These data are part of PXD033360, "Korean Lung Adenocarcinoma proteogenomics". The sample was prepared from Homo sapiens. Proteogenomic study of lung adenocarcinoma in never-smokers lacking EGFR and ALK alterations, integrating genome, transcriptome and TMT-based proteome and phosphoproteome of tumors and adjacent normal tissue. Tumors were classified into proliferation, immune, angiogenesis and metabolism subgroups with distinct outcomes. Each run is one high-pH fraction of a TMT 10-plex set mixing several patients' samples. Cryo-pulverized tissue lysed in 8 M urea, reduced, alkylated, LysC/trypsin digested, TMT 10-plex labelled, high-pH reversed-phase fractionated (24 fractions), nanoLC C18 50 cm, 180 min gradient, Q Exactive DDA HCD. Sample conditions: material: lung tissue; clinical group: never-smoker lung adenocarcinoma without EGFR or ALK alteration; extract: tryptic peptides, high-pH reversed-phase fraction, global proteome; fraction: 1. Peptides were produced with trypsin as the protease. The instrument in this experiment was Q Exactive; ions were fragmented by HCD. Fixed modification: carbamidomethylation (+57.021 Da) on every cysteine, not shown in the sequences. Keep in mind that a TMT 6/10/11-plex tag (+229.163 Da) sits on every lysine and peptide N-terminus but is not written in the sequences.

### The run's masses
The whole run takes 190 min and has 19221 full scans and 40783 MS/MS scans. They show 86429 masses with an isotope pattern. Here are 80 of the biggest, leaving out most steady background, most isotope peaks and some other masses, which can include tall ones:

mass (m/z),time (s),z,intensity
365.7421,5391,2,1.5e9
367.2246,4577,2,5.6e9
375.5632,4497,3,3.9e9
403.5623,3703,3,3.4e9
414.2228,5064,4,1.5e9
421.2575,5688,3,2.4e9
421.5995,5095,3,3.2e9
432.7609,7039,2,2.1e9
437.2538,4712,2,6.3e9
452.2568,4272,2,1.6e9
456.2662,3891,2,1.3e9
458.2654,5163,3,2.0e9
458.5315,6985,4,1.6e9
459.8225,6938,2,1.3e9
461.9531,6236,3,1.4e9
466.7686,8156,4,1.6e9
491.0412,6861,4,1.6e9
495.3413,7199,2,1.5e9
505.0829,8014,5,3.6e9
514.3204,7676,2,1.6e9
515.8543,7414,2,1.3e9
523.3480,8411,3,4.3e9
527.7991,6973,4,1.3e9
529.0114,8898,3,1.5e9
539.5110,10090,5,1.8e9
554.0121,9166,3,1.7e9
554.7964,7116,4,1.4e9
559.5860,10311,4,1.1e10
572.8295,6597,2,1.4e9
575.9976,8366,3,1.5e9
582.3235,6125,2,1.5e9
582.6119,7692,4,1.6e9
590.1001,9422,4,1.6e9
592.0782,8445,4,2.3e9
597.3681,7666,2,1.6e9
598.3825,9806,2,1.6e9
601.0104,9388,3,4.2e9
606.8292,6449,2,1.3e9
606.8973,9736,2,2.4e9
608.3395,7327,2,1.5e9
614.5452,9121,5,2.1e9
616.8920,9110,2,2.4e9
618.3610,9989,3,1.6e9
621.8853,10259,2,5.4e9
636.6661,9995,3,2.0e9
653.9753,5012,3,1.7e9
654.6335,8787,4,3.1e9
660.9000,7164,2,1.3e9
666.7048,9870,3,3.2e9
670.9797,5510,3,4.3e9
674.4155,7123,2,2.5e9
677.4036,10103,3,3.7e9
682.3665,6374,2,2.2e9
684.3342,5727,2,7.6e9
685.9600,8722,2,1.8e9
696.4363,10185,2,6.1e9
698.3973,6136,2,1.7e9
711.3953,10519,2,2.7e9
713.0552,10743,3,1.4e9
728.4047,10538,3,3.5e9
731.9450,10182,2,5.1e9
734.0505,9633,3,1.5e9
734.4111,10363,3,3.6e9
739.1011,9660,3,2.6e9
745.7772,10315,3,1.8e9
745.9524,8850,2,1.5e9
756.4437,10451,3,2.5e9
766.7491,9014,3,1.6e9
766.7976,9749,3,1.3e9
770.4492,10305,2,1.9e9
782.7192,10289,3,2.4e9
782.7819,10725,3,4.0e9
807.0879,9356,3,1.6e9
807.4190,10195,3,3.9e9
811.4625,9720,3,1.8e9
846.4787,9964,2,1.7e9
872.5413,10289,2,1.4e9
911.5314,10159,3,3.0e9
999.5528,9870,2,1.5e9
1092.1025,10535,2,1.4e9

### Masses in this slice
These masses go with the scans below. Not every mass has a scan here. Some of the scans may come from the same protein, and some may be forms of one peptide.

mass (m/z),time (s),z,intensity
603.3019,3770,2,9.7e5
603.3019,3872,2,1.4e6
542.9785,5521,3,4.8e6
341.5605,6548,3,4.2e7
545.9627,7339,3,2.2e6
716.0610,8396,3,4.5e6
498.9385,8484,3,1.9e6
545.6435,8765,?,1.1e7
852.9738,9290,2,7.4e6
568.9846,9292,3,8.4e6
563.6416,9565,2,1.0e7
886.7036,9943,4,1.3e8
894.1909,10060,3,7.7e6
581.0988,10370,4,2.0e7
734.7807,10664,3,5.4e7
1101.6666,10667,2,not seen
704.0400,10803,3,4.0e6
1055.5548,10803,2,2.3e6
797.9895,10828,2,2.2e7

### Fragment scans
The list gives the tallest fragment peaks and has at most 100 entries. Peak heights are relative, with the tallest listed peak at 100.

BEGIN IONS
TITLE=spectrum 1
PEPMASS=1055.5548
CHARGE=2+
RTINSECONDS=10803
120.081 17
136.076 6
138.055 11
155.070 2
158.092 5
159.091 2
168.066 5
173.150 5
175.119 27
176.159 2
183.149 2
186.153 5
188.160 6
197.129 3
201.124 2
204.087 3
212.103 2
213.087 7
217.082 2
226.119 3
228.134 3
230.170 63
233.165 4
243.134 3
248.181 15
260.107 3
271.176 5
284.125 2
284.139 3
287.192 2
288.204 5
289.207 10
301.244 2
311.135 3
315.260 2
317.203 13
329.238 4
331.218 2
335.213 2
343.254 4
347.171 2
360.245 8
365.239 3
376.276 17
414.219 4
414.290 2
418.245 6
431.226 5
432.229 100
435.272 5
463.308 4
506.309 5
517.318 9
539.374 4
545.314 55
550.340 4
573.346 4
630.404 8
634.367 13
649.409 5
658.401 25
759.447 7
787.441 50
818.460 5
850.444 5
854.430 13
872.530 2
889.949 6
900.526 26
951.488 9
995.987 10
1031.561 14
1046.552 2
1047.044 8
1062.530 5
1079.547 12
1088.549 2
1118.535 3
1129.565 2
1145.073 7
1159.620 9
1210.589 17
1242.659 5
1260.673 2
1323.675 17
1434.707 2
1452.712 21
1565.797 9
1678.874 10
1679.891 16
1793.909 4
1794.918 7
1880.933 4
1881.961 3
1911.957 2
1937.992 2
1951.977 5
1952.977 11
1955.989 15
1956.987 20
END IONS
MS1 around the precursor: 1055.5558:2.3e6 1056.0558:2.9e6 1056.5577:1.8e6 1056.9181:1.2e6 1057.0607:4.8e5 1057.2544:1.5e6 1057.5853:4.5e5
Interpreted peaks: 175.119 y1, 288.204 y2, 435.272 y3, 506.309 y4, 634.367 y5, 850.444 y7, 951.488 y8, 1079.547 y9, 1210.589 y10, 1323.675 y11, 1452.712 y12, 1565.797 y13, 1678.874 y14, 1793.909 y15, 317.203 b1, 432.229 b2, 545.314 b3, 658.401 b4, 787.441 b5, 900.526 b6, 1031.561 b7, 1159.620 b8, 1260.673 b9, 158.092 y1-NH3, 271.176 y2-NH3, 418.245 y3-NH3, 1062.530 y9-NH3, 1434.707 y12-H2O, 414.219 b2-H2O, 1242.659 b9-H2O, 289.207 a1, 517.318 a3, 630.404 a4, 759.447 a5, 872.530 a6, 1046.552 precursor-H2O++, 1047.044 precursor-NH3++, 217.082 int SE, 243.134 int IE, 260.107 int MQ, 347.171 int QAF, 120.081 F immonium, 230.170 intact tag, 1679.891 y14 M+1, 1794.918 y15 M+1
Leading candidate: SDLIELMQTSEQAFLR
Reliability: 99%
Protein: Unconventional myosin-If (MYO1F, O00160)

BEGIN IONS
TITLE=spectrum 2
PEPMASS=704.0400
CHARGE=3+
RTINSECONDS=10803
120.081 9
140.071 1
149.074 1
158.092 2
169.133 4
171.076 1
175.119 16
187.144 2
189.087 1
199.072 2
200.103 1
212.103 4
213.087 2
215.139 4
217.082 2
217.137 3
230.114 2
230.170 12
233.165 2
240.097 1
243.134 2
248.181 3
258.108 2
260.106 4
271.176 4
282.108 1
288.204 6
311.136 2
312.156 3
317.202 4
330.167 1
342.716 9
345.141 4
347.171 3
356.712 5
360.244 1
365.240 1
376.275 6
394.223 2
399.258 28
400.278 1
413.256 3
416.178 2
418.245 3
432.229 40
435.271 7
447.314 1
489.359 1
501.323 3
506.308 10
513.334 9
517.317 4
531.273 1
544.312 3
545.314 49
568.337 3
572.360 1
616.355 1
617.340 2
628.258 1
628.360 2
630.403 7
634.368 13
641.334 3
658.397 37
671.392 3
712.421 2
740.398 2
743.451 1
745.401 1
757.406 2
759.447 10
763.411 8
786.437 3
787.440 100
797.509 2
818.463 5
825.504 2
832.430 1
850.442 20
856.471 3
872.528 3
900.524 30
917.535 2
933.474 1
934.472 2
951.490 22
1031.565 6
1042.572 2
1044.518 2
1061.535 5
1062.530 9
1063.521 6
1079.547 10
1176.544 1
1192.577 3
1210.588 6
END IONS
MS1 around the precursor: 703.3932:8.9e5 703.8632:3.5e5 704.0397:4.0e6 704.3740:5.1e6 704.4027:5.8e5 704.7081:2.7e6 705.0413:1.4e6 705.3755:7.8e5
Same neutral mass as scan 1, at another charge and at about the same time. Shared peaks include scan 1's y2, y3, y4, y5, y7, y8, y9 and y10.
Interpreted peaks: 175.119 y1, 288.204 y2, 435.271 y3, 506.308 y4, 634.368 y5, 763.411 y6, 850.442 y7, 951.490 y8, 1079.547 y9, 1210.588 y10, 317.202 b1, 432.229 b2, 545.314 b3, 658.397 b4, 787.440 b5, 900.524 b6, 1031.565 b7, 158.092 y1-NH3, 271.176 y2-NH3, 418.245 y3-NH3, 617.340 y5-NH3, 745.401 y6-H2O, 832.430 y7-H2O, 933.474 y8-H2O, 1061.535 y9-H2O, 1062.530 y9-NH3, 531.273 y9-H2O++, 1192.577 y10-H2O, 517.317 a3, 630.403 a4, 759.447 a5, 872.528 a6, 171.076 int TS-H2O, 189.087 int TS, 199.072 int SE-H2O, 200.103 int QA, 212.103 int QT-H2O, 215.139 int IE-CO, 217.082 int SE, 230.114 int QT, 240.097 int EQ-H2O, 243.134 int IE, 258.108 int EQ, 260.106 int MQ, 345.141 int SEQ, 347.171 int QAF, 416.178 int SEQA, 120.081 F immonium, 230.170 intact tag
Leading candidate: SDLIELMQTSEQAFLR
Reliability: 99%
Protein: Unconventional myosin-If (MYO1F, O00160)

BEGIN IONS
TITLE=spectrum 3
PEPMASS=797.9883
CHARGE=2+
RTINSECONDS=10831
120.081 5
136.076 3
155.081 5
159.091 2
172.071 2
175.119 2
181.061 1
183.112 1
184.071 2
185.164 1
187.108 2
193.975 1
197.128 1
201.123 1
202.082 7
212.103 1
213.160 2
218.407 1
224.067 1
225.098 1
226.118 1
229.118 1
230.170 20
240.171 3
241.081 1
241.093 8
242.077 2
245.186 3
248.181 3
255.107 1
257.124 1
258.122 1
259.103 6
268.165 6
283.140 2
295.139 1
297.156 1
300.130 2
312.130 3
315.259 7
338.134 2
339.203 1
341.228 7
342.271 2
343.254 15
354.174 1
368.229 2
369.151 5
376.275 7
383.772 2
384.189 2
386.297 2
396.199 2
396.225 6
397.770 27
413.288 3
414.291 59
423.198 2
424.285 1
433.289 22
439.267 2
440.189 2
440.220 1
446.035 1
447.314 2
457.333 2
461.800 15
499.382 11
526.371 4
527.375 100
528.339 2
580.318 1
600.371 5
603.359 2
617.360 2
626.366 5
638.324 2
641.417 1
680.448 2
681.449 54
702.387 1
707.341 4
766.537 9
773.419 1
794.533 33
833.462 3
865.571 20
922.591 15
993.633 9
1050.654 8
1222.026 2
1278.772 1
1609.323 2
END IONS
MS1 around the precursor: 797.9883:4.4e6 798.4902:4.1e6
Interpreted peaks: 245.186 y2, 343.254 b1, 414.291 b2, 527.375 b3, 681.449 b5, 794.533 b6, 865.571 b7, 922.591 b8, 993.633 b9, 1050.654 b10, 315.259 a1, 386.297 a2, 499.382 a3, 766.537 a6, 155.081 int PG, 172.071 int GN, 184.071 int NS-H2O, 185.164 int VL-CO, 187.108 int SV, 202.082 int NS, 213.160 int VL, 241.093 int GNS-H2O, 257.124 int AGAG, 259.103 int GNS, 268.165 int IPG, 300.130 int GAGN, 339.203 int AIPG, 396.225 int PGLAG, 230.170 intact tag
Leading candidate: IAIPGLAGAGNSVLL
Reliability: 99%
Protein: Polypyrimidine tract-binding protein 1 (PTBP1, P26599)

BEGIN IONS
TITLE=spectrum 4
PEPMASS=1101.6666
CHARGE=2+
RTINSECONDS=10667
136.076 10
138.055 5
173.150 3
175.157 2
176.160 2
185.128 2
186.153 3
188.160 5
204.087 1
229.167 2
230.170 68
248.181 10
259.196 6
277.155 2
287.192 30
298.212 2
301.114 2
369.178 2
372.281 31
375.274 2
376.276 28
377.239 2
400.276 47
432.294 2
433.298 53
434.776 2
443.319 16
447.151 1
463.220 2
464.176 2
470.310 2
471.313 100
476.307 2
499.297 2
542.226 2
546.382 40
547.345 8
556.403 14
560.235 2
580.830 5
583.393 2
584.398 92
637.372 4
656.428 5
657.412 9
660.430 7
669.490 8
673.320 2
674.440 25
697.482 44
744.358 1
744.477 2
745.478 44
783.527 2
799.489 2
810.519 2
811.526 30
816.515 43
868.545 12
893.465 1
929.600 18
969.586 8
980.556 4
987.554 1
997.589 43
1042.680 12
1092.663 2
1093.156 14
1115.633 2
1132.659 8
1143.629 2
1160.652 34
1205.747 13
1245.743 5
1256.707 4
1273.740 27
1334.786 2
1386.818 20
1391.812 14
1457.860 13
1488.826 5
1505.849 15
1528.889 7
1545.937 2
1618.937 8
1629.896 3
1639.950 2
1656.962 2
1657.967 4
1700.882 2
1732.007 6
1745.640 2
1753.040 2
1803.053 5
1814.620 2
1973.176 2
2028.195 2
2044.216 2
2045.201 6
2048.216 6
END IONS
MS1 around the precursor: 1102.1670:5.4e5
Interpreted peaks: 376.276 y1, 433.298 y2, 546.382 y3, 674.440 y4, 745.478 y5, 816.515 y6, 929.600 y7, 1042.680 y8, 1205.747 y9, 1334.786 y10, 1391.812 y11, 1505.849 y12, 1618.937 y13, 1732.007 y14, 1803.053 y15, 287.192 b1, 400.276 b2, 471.313 b3, 584.398 b4, 697.482 b5, 811.526 b6, 868.545 b7, 997.589 b8, 1160.652 b9, 1273.740 b10, 1386.818 b11, 1457.860 b12, 1528.889 b13, 1656.962 b14, 656.428 y4-H2O, 657.412 y4-NH3, 799.489 y6-NH3, 1488.826 y12-NH3, 980.556 b8-NH3, 1143.629 b9-NH3, 1256.707 b10-NH3, 259.196 a1, 372.281 a2, 443.319 a3, 556.403 a4, 669.490 a5, 783.527 a6, 1132.659 a9, 1245.743 a10, 1092.663 precursor-H2O++, 1093.156 precursor-NH3++, 185.128 int LA, 277.155 int YL, 298.212 int LAL, 301.114 int NGE, 463.220 int GEYL, 464.176 int NGEY, 136.076 Y immonium, 230.170 intact tag
Leading candidate: GLALLNGEYLLAAQLGK
Reliability: 99%
Protein: WD repeat-containing protein 18 (WDR18, Q9BV38)

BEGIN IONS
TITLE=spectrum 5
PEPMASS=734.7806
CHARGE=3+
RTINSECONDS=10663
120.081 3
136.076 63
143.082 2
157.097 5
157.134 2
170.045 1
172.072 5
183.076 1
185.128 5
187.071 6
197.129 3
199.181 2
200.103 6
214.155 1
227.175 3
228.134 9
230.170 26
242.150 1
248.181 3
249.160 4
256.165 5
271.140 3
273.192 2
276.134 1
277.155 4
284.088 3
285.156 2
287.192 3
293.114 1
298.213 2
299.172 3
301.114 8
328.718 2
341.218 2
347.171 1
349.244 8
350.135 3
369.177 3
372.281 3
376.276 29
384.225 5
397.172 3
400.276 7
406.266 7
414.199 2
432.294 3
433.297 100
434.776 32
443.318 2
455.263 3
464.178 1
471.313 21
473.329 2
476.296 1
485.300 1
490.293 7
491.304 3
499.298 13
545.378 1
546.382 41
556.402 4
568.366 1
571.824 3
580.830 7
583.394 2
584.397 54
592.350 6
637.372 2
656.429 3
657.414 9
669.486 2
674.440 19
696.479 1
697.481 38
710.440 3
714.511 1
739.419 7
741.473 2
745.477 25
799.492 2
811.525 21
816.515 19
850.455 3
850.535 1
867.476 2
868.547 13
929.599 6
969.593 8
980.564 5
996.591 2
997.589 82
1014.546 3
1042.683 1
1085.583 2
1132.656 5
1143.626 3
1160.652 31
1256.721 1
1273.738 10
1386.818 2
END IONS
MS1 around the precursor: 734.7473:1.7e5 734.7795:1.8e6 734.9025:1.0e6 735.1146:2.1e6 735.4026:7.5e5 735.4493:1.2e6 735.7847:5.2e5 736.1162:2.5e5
The same neutral mass as scan 4, in a different charge state and at about the same time. The peaks in common include that scan's y1, y2, y3, y4, y5, y6, y7 and y8.
Interpreted peaks: 376.276 y1, 433.297 y2, 546.382 y3, 674.440 y4, 745.477 y5, 816.515 y6, 929.599 y7, 1042.683 y8, 287.192 b1, 400.276 b2, 471.313 b3, 584.397 b4, 697.481 b5, 811.525 b6, 868.547 b7, 997.589 b8, 1160.652 b9, 1273.738 b10, 1386.818 b11, 656.429 y4-H2O, 657.414 y4-NH3, 799.492 y6-NH3, 850.535 b7-H2O, 980.564 b8-NH3, 1143.626 b9-NH3, 1256.721 b10-NH3, 372.281 a2, 443.318 a3, 556.402 a4, 669.486 a5, 969.593 a8, 1132.656 a9, 143.082 int AA, 157.134 int LA-CO, 172.072 int NG, 185.128 int LA, 187.071 int GE, 199.181 int LL-CO, 200.103 int AQ, 214.155 int QL-CO, 227.175 int LL, 228.134 int LN, 242.150 int QL, 249.160 int YL-CO, 256.165 int LAA, 271.140 int AAQ, 277.155 int YL, 285.156 int LNG, 293.114 int EY, 298.213 int LAL, 299.172 int QLG, 301.114 int NGE, 341.218 int LLN, 350.135 int GEY, 384.225 int LAAQ, 414.199 int LNGE, 464.178 int NGEY, 136.076 Y immonium, 230.170 intact tag
Leading candidate: GLALLNGEYLLAAQLGK
Reliability: 99%
Protein: WD repeat-containing protein 18 (WDR18, Q9BV38)

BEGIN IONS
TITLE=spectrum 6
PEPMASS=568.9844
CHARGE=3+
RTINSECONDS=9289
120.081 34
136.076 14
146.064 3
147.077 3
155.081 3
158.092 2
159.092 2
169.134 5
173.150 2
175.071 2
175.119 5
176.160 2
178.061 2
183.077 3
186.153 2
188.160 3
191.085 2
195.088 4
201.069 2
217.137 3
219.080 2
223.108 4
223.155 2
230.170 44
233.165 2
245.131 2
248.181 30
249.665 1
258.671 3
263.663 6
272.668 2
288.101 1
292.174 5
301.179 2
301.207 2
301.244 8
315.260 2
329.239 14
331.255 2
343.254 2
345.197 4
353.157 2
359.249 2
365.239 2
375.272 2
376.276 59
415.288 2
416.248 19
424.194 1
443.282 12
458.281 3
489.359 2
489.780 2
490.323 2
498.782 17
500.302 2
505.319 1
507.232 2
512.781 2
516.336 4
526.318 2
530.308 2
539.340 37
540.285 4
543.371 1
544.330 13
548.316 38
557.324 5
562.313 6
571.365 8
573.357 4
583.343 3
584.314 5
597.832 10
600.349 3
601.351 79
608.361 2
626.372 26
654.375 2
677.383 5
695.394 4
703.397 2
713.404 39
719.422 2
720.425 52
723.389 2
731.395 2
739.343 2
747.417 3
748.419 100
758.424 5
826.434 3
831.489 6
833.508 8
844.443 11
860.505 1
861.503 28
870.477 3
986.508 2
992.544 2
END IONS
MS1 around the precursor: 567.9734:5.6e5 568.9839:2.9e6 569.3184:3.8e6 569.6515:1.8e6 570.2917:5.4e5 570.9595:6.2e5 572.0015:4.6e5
Interpreted peaks: 376.276 y1, 539.340 y2, 626.372 y3, 713.404 y4, 844.443 y5, 329.239 b1, 443.282 b2, 544.330 b3, 601.351 b4, 748.419 b5, 861.503 b6, 992.544 b7, 359.249 y1-NH3, 608.361 y3-H2O, 695.394 y4-H2O, 826.434 y5-H2O, 526.318 b3-H2O, 583.343 b4-H2O, 731.395 b5-NH3, 301.244 a1, 415.288 a2, 516.336 a3, 573.357 a4, 720.425 a5, 833.508 a6, 147.077 int SS-CO, 175.071 int SS, 191.085 int MS-CO, 201.069 int MS-H2O, 217.137 int LM-CO, 219.080 int MS, 245.131 int LM, 120.081 F immonium, 136.076 Y immonium, 230.170 intact tag
Leading candidate: VNTGFLMSSYK
Reliability: 99%
Protein: Isoform C15orf38-AP3S2 of Arpin (ARPIN, Q7Z6K5-2) (or a close relative)

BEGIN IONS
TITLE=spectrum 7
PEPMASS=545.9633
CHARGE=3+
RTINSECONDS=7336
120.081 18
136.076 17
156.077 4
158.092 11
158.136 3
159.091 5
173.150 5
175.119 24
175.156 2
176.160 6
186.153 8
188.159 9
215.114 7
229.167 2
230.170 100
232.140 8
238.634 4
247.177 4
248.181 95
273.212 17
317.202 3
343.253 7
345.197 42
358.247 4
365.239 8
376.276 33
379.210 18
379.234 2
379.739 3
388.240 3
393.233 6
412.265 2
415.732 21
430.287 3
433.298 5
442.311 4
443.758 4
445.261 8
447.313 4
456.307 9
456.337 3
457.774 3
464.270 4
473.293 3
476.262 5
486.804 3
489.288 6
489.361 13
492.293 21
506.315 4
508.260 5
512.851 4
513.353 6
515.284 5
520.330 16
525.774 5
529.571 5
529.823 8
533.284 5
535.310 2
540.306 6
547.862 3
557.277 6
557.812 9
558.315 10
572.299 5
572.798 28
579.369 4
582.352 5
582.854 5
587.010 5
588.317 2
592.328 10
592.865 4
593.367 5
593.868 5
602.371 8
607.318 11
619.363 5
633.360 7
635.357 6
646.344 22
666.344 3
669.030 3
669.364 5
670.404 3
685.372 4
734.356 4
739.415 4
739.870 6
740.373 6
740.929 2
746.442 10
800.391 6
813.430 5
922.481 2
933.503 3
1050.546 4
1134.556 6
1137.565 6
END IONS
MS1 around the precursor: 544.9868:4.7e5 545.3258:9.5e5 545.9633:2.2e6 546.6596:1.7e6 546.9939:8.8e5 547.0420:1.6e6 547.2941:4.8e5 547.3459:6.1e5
Interpreted peaks: 175.119 y1, 232.140 y2, 492.293 y4, 607.318 y5, 540.306 y7++, 345.197 b1, 557.277 b3, 457.774 b4++, 515.284 b5++, 572.798 b6++, 158.092 y1-NH3, 215.114 y2-NH3, 317.202 a1, 588.317 int DKD, 685.372 int PDKD, 120.081 F immonium, 230.170 intact tag
Leading candidate: DPDKDDFLGR
Reliability: 98%
Protein: Extended synaptotagmin-1 (ESYT1, Q9BSJ8)

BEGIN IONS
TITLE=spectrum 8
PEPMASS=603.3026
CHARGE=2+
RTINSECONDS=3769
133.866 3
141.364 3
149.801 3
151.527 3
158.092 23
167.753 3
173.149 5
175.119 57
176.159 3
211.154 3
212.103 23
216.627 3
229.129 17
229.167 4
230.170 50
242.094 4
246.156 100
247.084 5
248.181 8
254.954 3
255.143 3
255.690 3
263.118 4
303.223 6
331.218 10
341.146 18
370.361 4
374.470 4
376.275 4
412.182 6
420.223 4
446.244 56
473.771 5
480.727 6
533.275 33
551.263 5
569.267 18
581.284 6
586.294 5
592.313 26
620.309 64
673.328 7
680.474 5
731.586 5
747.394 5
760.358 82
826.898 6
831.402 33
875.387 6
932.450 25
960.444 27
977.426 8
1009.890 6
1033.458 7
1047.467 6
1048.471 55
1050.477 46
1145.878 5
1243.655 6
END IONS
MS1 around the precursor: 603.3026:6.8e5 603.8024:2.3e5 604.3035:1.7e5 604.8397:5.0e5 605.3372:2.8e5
Interpreted peaks: 175.119 y1, 246.156 y2, 586.294 y5, 673.328 y6, 760.358 y7, 875.387 y8, 331.218 b1, 446.244 b2, 533.275 b3, 620.309 b4, 831.402 b6, 960.444 b7, 158.092 y1-NH3, 229.129 y2-NH3, 569.267 y5-NH3, 303.223 a1, 592.313 a4, 932.450 a7, 212.103 int PN, 341.146 int PNQ[Deamidated], 412.182 int PNQ[Deamidated]A, 230.170 intact tag
Leading candidate: TDSSPNQ[Deamidated]AR
Reliability: 99%
Protein: Polypyrimidine tract-binding protein 1 (PTBP1, P26599)

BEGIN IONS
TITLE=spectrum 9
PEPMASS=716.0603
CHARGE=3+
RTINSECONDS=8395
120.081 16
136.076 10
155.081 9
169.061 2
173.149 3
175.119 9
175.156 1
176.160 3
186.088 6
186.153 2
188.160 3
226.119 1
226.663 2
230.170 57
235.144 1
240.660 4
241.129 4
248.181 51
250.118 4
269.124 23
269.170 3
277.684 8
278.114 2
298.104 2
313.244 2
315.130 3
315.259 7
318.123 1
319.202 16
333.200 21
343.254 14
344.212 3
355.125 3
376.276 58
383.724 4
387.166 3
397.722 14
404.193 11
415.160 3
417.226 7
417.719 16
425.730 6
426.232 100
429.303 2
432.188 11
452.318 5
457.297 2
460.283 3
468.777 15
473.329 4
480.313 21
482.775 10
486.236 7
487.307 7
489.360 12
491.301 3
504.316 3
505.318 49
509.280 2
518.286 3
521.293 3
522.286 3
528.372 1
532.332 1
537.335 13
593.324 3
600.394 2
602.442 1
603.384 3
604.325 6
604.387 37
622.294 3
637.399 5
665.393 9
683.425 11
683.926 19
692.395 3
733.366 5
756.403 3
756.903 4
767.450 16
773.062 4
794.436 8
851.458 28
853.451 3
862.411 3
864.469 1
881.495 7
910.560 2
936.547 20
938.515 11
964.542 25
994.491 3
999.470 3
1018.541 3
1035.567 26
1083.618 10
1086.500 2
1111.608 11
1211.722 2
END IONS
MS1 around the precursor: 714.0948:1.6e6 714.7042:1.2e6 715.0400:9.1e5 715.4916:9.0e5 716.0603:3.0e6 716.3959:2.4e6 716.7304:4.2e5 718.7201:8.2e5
Interpreted peaks: 376.276 y1, 505.318 y2, 604.387 y3, 767.450 y4, 881.495 y5, 938.515 y6, 1035.567 y7, 518.286 y7++, 343.254 b1, 480.313 b2, 240.660 b2++, 537.335 b3, 269.170 b3++, 665.393 b4, 333.200 b4++, 794.436 b5, 397.722 b5++, 851.458 b6, 426.232 b6++, 964.542 b7, 482.775 b7++, 1111.608 b8, 487.307 y2-H2O, 864.469 y5-NH3, 1018.541 y7-NH3, 509.280 y7-H2O++, 417.226 b6-H2O++, 417.719 b6-NH3++, 315.259 a1, 452.318 a2, 637.399 a4, 936.547 a7, 1083.618 a8, 155.081 int PG, 186.088 int GQ, 250.118 int NY-CO, 269.124 int PGN, 278.114 int NY, 315.130 int GQE, 432.188 int PGNY, 120.081 F immonium, 136.076 Y immonium, 230.170 intact tag
Leading candidate: LHGQEGLFPGNYVEK
Reliability: 99%
Protein: Unconventional myosin-If (MYO1F, O00160)

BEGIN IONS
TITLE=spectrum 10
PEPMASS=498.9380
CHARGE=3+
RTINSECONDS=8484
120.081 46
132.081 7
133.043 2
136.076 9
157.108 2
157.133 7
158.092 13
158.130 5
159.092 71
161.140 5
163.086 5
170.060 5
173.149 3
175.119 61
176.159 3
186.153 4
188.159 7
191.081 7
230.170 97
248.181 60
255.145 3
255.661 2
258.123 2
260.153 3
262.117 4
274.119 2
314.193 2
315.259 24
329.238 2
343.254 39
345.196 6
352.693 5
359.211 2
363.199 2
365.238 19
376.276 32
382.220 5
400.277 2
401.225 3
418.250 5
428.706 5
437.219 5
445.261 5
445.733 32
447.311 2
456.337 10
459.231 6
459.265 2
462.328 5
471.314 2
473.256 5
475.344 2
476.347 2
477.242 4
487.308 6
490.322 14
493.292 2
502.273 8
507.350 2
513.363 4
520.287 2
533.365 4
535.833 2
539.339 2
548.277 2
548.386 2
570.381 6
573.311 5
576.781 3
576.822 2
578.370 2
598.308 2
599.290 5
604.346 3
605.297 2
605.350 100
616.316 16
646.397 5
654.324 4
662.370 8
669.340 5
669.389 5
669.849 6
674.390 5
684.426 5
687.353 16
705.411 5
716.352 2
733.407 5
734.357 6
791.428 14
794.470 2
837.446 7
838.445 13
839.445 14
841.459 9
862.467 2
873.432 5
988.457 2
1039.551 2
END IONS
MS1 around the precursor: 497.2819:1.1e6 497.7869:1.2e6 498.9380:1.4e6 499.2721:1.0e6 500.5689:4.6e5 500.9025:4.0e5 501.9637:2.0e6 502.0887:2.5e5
Interpreted peaks: 175.119 y1, 418.250 y3, 260.153 y4++, 352.693 y6++, 445.733 y7++, 576.781 y9++, 343.254 b1, 490.322 b2, 605.350 b3, 791.428 b4, 862.467 b5, 157.108 y1-H2O, 158.092 y1-NH3, 314.193 y2-NH3, 401.225 y3-NH3, 502.273 y4-NH3, 616.316 y5-NH3, 687.353 y6-NH3, 873.432 y7-NH3, 437.219 y7-NH3++, 988.457 y8-NH3, 315.259 a1, 462.328 a2, 258.123 int WA, 459.231 int NTSR, 120.081 F immonium, 159.092 W immonium, 230.170 intact tag
Leading candidate: LFDWANTSRR
Reliability: 99%
Protein: ATPase family AAA domain-containing protein 3A (ATAD3A, Q9NVI7) (or a close relative)

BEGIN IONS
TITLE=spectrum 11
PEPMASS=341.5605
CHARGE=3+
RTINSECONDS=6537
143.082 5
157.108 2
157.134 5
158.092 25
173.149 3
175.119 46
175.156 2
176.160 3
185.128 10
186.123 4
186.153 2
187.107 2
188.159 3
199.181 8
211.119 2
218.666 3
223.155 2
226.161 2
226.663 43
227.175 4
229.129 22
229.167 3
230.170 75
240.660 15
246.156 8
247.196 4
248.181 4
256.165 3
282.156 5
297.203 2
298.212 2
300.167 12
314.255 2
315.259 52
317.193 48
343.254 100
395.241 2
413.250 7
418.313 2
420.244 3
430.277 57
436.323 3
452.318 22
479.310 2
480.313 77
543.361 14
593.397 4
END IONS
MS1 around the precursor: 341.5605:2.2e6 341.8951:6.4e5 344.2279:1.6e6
Interpreted peaks: 175.119 y1, 246.156 y2, 317.193 y3, 430.277 y4, 543.361 y5, 343.254 b1, 480.313 b2, 240.660 b2++, 593.397 b3, 297.203 b3++, 157.108 y1-H2O, 158.092 y1-NH3, 229.129 y2-NH3, 300.167 y3-NH3, 413.250 y4-NH3, 315.259 a1, 452.318 a2, 143.082 int AA, 157.134 int LA-CO, 185.128 int LA, 199.181 int LL-CO, 227.175 int LL, 256.165 int LAA, 298.212 int LLA, 230.170 intact tag
Leading candidate: IHLLAAR
Reliability: 99%
Protein: Extended synaptotagmin-1 (ESYT1, Q9BSJ8)

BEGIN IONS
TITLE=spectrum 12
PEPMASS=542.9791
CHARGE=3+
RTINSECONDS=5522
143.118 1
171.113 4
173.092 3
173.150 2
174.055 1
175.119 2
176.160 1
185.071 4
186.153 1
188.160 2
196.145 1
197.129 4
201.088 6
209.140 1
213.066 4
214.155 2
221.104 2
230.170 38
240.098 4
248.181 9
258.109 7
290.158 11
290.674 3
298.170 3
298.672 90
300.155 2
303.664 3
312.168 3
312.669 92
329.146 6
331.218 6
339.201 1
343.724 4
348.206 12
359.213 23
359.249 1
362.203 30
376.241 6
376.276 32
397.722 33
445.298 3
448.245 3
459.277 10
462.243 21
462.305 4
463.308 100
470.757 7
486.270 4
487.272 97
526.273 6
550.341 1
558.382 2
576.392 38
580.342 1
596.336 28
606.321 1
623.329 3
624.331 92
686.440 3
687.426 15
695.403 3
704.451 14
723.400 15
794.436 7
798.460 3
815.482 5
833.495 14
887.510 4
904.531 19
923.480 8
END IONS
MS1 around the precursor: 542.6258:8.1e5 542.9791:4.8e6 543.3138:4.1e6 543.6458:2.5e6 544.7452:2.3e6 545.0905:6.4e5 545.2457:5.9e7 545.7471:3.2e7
Interpreted peaks: 376.276 y1, 463.308 y2, 576.392 y3, 704.451 y4, 833.495 y5, 904.531 y6, 359.213 b1, 487.272 b2, 624.331 b3, 312.669 b3++, 723.400 b4, 362.203 b4++, 794.436 b5, 397.722 b5++, 923.480 b6, 462.243 b6++, 526.273 b7++, 359.249 y1-NH3, 445.298 y2-H2O, 558.382 y3-H2O, 686.440 y4-H2O, 687.426 y4-NH3, 343.724 y4-H2O++, 815.482 y5-H2O, 887.510 y6-NH3, 606.321 b3-H2O, 303.664 b3-H2O++, 331.218 a1, 459.277 a2, 596.336 a3, 695.403 a4, 143.118 int VA-CO, 171.113 int VA, 173.092 int AE-CO, 201.088 int AE, 240.098 int EQ-H2O, 258.109 int EQ, 300.155 int VAE, 329.146 int AEQ, 230.170 intact tag
Leading candidate: EQHVAEQISK
Reliability: 99%
Protein: 1-phosphatidylinositol 4,5-bisphosphate phosphodiesterase beta-2 (PLCB2, Q00722)

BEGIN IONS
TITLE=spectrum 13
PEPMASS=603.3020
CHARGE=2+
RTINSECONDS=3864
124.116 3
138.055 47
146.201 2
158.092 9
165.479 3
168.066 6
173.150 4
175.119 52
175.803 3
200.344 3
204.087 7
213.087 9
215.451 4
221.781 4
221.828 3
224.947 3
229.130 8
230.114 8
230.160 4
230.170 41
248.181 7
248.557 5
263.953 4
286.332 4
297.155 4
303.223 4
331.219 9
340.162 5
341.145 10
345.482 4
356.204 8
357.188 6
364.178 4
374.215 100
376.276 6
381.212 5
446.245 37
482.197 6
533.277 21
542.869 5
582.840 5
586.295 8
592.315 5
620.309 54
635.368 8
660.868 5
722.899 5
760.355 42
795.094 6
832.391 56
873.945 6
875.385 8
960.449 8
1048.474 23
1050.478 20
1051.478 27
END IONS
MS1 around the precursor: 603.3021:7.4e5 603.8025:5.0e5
The same precursor as scan 8, but 2 min later. A modification may sit on another residue here, which would move the fragments between the two sites. The peaks in common include that scan's b2, b3, b4, b7, y1, y5, y7 and y8.
Interpreted peaks: 175.119 y1, 374.215 y3, 586.295 y5, 760.355 y7, 875.385 y8, 331.219 b1, 446.245 b2, 533.277 b3, 620.309 b4, 832.391 b6, 960.449 b7, 158.092 y1-NH3, 229.130 y2-NH3, 356.204 y3-H2O, 357.188 y3-NH3, 303.223 a1, 592.315 a4, 213.087 int PN[Deamidated], 341.145 int PN[Deamidated]Q, 230.170 intact tag
Leading candidate: TDSSPN[Deamidated]QAR
Reliability: 99%
Protein: Polypyrimidine tract-binding protein 1 (PTBP1, P26599)

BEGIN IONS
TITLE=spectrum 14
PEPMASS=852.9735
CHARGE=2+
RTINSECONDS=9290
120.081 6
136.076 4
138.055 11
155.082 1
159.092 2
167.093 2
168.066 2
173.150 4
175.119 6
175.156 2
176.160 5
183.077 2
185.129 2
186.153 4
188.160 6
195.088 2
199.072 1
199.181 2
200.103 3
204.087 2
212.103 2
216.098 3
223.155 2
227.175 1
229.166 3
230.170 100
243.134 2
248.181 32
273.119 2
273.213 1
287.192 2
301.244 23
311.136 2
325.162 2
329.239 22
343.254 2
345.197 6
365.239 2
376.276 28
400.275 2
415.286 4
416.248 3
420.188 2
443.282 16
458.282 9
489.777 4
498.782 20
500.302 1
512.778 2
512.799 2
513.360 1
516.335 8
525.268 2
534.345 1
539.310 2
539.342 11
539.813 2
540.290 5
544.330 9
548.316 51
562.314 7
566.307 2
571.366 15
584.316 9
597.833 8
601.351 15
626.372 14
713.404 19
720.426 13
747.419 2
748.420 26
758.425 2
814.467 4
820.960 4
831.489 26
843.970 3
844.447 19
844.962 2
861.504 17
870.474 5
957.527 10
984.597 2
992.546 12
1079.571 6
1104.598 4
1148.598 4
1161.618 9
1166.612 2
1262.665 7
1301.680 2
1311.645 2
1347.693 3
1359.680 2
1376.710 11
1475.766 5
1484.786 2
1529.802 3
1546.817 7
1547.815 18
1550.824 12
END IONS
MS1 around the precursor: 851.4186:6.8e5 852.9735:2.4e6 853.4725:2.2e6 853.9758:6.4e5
The same neutral mass as scan 6, in a different charge state and at about the same time. Recurring here: that scan's b5, b6, b7, y1, y2, y3, y4 and y5.
Interpreted peaks: 376.276 y1, 539.342 y2, 626.372 y3, 713.404 y4, 844.447 y5, 957.527 y6, 1104.598 y7, 1161.618 y8, 1262.665 y9, 1376.710 y10, 329.239 b1, 443.282 b2, 544.330 b3, 601.351 b4, 748.420 b5, 861.504 b6, 992.546 b7, 1079.571 b8, 1166.612 b9, 1359.680 y10-NH3, 1148.598 b9-H2O, 301.244 a1, 415.286 a2, 516.335 a3, 720.426 a5, 843.970 precursor-H2O++, 216.098 int NT, 273.119 int NTG, 420.188 int NTGF, 120.081 F immonium, 136.076 Y immonium, 230.170 intact tag
Leading candidate: VNTGFLMSSYK
Reliability: 99%
Protein: Isoform C15orf38-AP3S2 of Arpin (ARPIN, Q7Z6K5-2) (or a close relative)

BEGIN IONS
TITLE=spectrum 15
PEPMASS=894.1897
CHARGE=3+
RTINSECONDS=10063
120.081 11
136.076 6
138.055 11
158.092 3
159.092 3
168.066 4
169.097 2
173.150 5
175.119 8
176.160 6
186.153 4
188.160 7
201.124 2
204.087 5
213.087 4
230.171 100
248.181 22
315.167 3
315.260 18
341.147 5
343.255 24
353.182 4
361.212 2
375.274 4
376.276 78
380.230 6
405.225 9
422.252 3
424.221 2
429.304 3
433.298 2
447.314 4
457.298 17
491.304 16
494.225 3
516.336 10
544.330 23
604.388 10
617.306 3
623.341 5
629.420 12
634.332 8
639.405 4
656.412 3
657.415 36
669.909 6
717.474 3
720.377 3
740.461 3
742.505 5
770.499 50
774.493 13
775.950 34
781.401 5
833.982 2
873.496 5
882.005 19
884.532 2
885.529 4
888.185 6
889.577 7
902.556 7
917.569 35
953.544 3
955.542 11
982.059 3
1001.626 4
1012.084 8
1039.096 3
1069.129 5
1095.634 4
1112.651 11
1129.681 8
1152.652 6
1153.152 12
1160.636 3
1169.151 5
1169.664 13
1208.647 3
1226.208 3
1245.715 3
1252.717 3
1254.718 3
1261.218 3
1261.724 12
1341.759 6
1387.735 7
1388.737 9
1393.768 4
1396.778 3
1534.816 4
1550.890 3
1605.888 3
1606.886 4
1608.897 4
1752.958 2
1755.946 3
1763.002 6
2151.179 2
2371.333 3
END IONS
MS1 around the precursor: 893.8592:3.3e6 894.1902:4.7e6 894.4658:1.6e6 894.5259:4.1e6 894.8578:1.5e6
Interpreted peaks: 376.276 y1, 491.304 y2, 604.388 y3, 717.474 y4, 774.493 y5, 902.556 y6, 1001.626 y7, 1129.681 y8, 1341.759 y10, 1763.002 y14, 882.005 y14++, 955.542 y15++, 1012.084 y16++, 343.255 b1, 457.298 b2, 544.330 b3, 657.415 b4, 770.499 b5, 917.569 b6, 669.909 b10++, 1550.890 b12, 775.950 b12++, 953.544 b15++, 982.059 b16++, 1152.652 b19++, 885.529 y6-NH3, 1112.651 y8-NH3, 873.496 y14-NH3++, 639.405 b4-H2O, 315.260 a1, 429.304 a2, 516.336 a3, 629.420 a4, 742.505 a5, 889.577 a6, 888.185 precursor-NH3+++, 169.097 int PA, 201.124 int SL, 213.087 int PD, 315.167 int NSL, 341.147 int PDQ, 422.252 int PPAR, 634.332 int PPARPD, 120.081 F immonium, 230.171 intact tag, 1153.152 b19++ M+1
Leading candidate: LNSLLFPPARPDQVQGLIDK picked at isotope +1
Reliability: 99%
Protein: 1-phosphatidylinositol 4,5-bisphosphate phosphodiesterase beta-2 (PLCB2, Q00722)

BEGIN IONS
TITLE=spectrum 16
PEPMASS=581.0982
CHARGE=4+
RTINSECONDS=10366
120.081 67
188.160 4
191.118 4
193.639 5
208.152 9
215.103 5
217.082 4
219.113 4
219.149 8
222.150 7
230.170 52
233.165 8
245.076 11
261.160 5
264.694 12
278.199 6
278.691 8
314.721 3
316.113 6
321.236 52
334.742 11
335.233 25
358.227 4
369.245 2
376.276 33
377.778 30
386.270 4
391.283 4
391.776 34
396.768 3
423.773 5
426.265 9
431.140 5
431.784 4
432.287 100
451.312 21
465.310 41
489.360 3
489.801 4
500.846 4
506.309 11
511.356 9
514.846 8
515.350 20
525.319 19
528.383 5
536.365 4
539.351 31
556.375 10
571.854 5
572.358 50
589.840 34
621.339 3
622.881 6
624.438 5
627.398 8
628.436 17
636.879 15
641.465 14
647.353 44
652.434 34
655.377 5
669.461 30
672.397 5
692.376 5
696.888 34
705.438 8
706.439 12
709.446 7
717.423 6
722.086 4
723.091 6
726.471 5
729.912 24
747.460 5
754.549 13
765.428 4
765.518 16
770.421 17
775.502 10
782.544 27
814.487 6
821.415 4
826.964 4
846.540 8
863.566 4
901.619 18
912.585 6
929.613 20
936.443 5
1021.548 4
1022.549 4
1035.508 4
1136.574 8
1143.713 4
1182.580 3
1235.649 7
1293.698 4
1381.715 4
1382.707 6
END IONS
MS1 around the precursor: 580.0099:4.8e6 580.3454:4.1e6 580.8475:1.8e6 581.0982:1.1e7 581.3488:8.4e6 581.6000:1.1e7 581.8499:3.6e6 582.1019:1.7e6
Interpreted peaks: 376.276 y1, 396.768 y4++, 863.566 y5, 432.287 y5++, 489.801 y6++, 525.319 y7++, 589.840 y8++, 1293.698 y9, 647.353 y9++, 696.888 y10++, 770.421 y11++, 826.964 y12++, 386.270 b1, 193.639 b1++, 222.150 b2++, 556.375 b3, 278.691 b3++, 669.461 b4, 335.233 b4++, 782.544 b5, 391.776 b5++, 929.613 b6, 465.310 b6++, 514.846 b7++, 1143.713 b8, 572.358 b8++, 636.879 b9++, 672.397 b10++, 729.912 b11++, 765.428 b12++, 515.350 y2-NH3, 628.436 y3-NH3, 314.721 y3-NH3++, 775.502 y4-NH3, 846.540 y5-NH3, 423.773 y5-NH3++, 426.265 b2-NH3, 539.351 b3-NH3, 652.434 b4-NH3, 765.518 b5-NH3, 912.585 b6-NH3, 528.383 a3, 641.465 a4, 754.549 a5, 901.619 a6, 191.118 int AF-CO, 215.103 int VD, 217.082 int DE-CO, 219.113 int AF, 233.165 int LF-CO, 245.076 int DE, 261.160 int LF, 316.113 int DEA, 431.140 int DEAD, 120.081 F immonium, 230.170 intact tag
Leading candidate: RGLLLFVDEADAFLRK
Reliability: 99%
Protein: ATPase family AAA domain-containing protein 3A (ATAD3A, Q9NVI7) (or a close relative)

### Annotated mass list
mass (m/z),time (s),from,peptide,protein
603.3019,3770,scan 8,TDSSPNQ[Deamidated]AR,PTBP1
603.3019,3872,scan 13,TDSSPN[Deamidated]QAR,PTBP1
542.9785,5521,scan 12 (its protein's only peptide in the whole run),EQHVAEQISK,PLCB2 (rests on one peptide)
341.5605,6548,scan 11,IHLLAAR,ESYT1
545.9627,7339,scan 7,DPDKDDFLGR,ESYT1
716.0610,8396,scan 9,LHGQEGLFPGNYVEK,MYO1F
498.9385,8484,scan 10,LFDWANTSRR,ATAD3A (or a close relative)
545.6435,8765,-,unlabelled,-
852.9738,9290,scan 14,VNTGFLMSSYK,ARPIN (or a close relative)
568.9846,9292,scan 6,VNTGFLMSSYK,ARPIN (or a close relative)
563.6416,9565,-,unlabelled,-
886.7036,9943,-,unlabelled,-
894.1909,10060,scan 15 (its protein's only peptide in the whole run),LNSLLFPPARPDQVQGLIDK picked at isotope +1,PLCB2 (rests on one peptide)
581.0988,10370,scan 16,RGLLLFVDEADAFLRK,ATAD3A (or a close relative)
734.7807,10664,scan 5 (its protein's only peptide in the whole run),GLALLNGEYLLAAQLGK,WDR18 (rests on one peptide)
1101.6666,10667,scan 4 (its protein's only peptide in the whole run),GLALLNGEYLLAAQLGK,WDR18 (rests on one peptide)
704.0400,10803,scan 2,SDLIELMQTSEQAFLR,MYO1F
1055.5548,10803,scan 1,SDLIELMQTSEQAFLR,MYO1F
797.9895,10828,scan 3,IAIPGLAGAGNSVLL,PTBP1

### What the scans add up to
- Scans 1, 2 and 9: 2 peptides of Unconventional myosin-If (MYO1F, O00160). These scans cover residues 526-541 and 1083-1097 of its 1098 residues.
- Scans 3, 8 and 13: 2 peptides of Polypyrimidine tract-binding protein 1 (PTBP1, P26599). These scans cover residues 138-146 and 352-366 of its 557 residues.
- Scans 7 and 11: 2 peptides of Extended synaptotagmin-1 (ESYT1, Q9BSJ8). These scans cover residues 333-339 and 406-415 of its 1104 residues.
- Scans 10 and 16: 2 peptides of ATPase family AAA domain-containing protein 3A (ATAD3A, Q9NVI7). These scans cover residues 395-419 of its 586 residues. Each could also come from a close relative.
- Scans 12 and 15: 2 peptides of 1-phosphatidylinositol 4,5-bisphosphate phosphodiesterase beta-2 (PLCB2, Q00722). These scans cover residues 254-273 and 1007-1016 of its 1185 residues.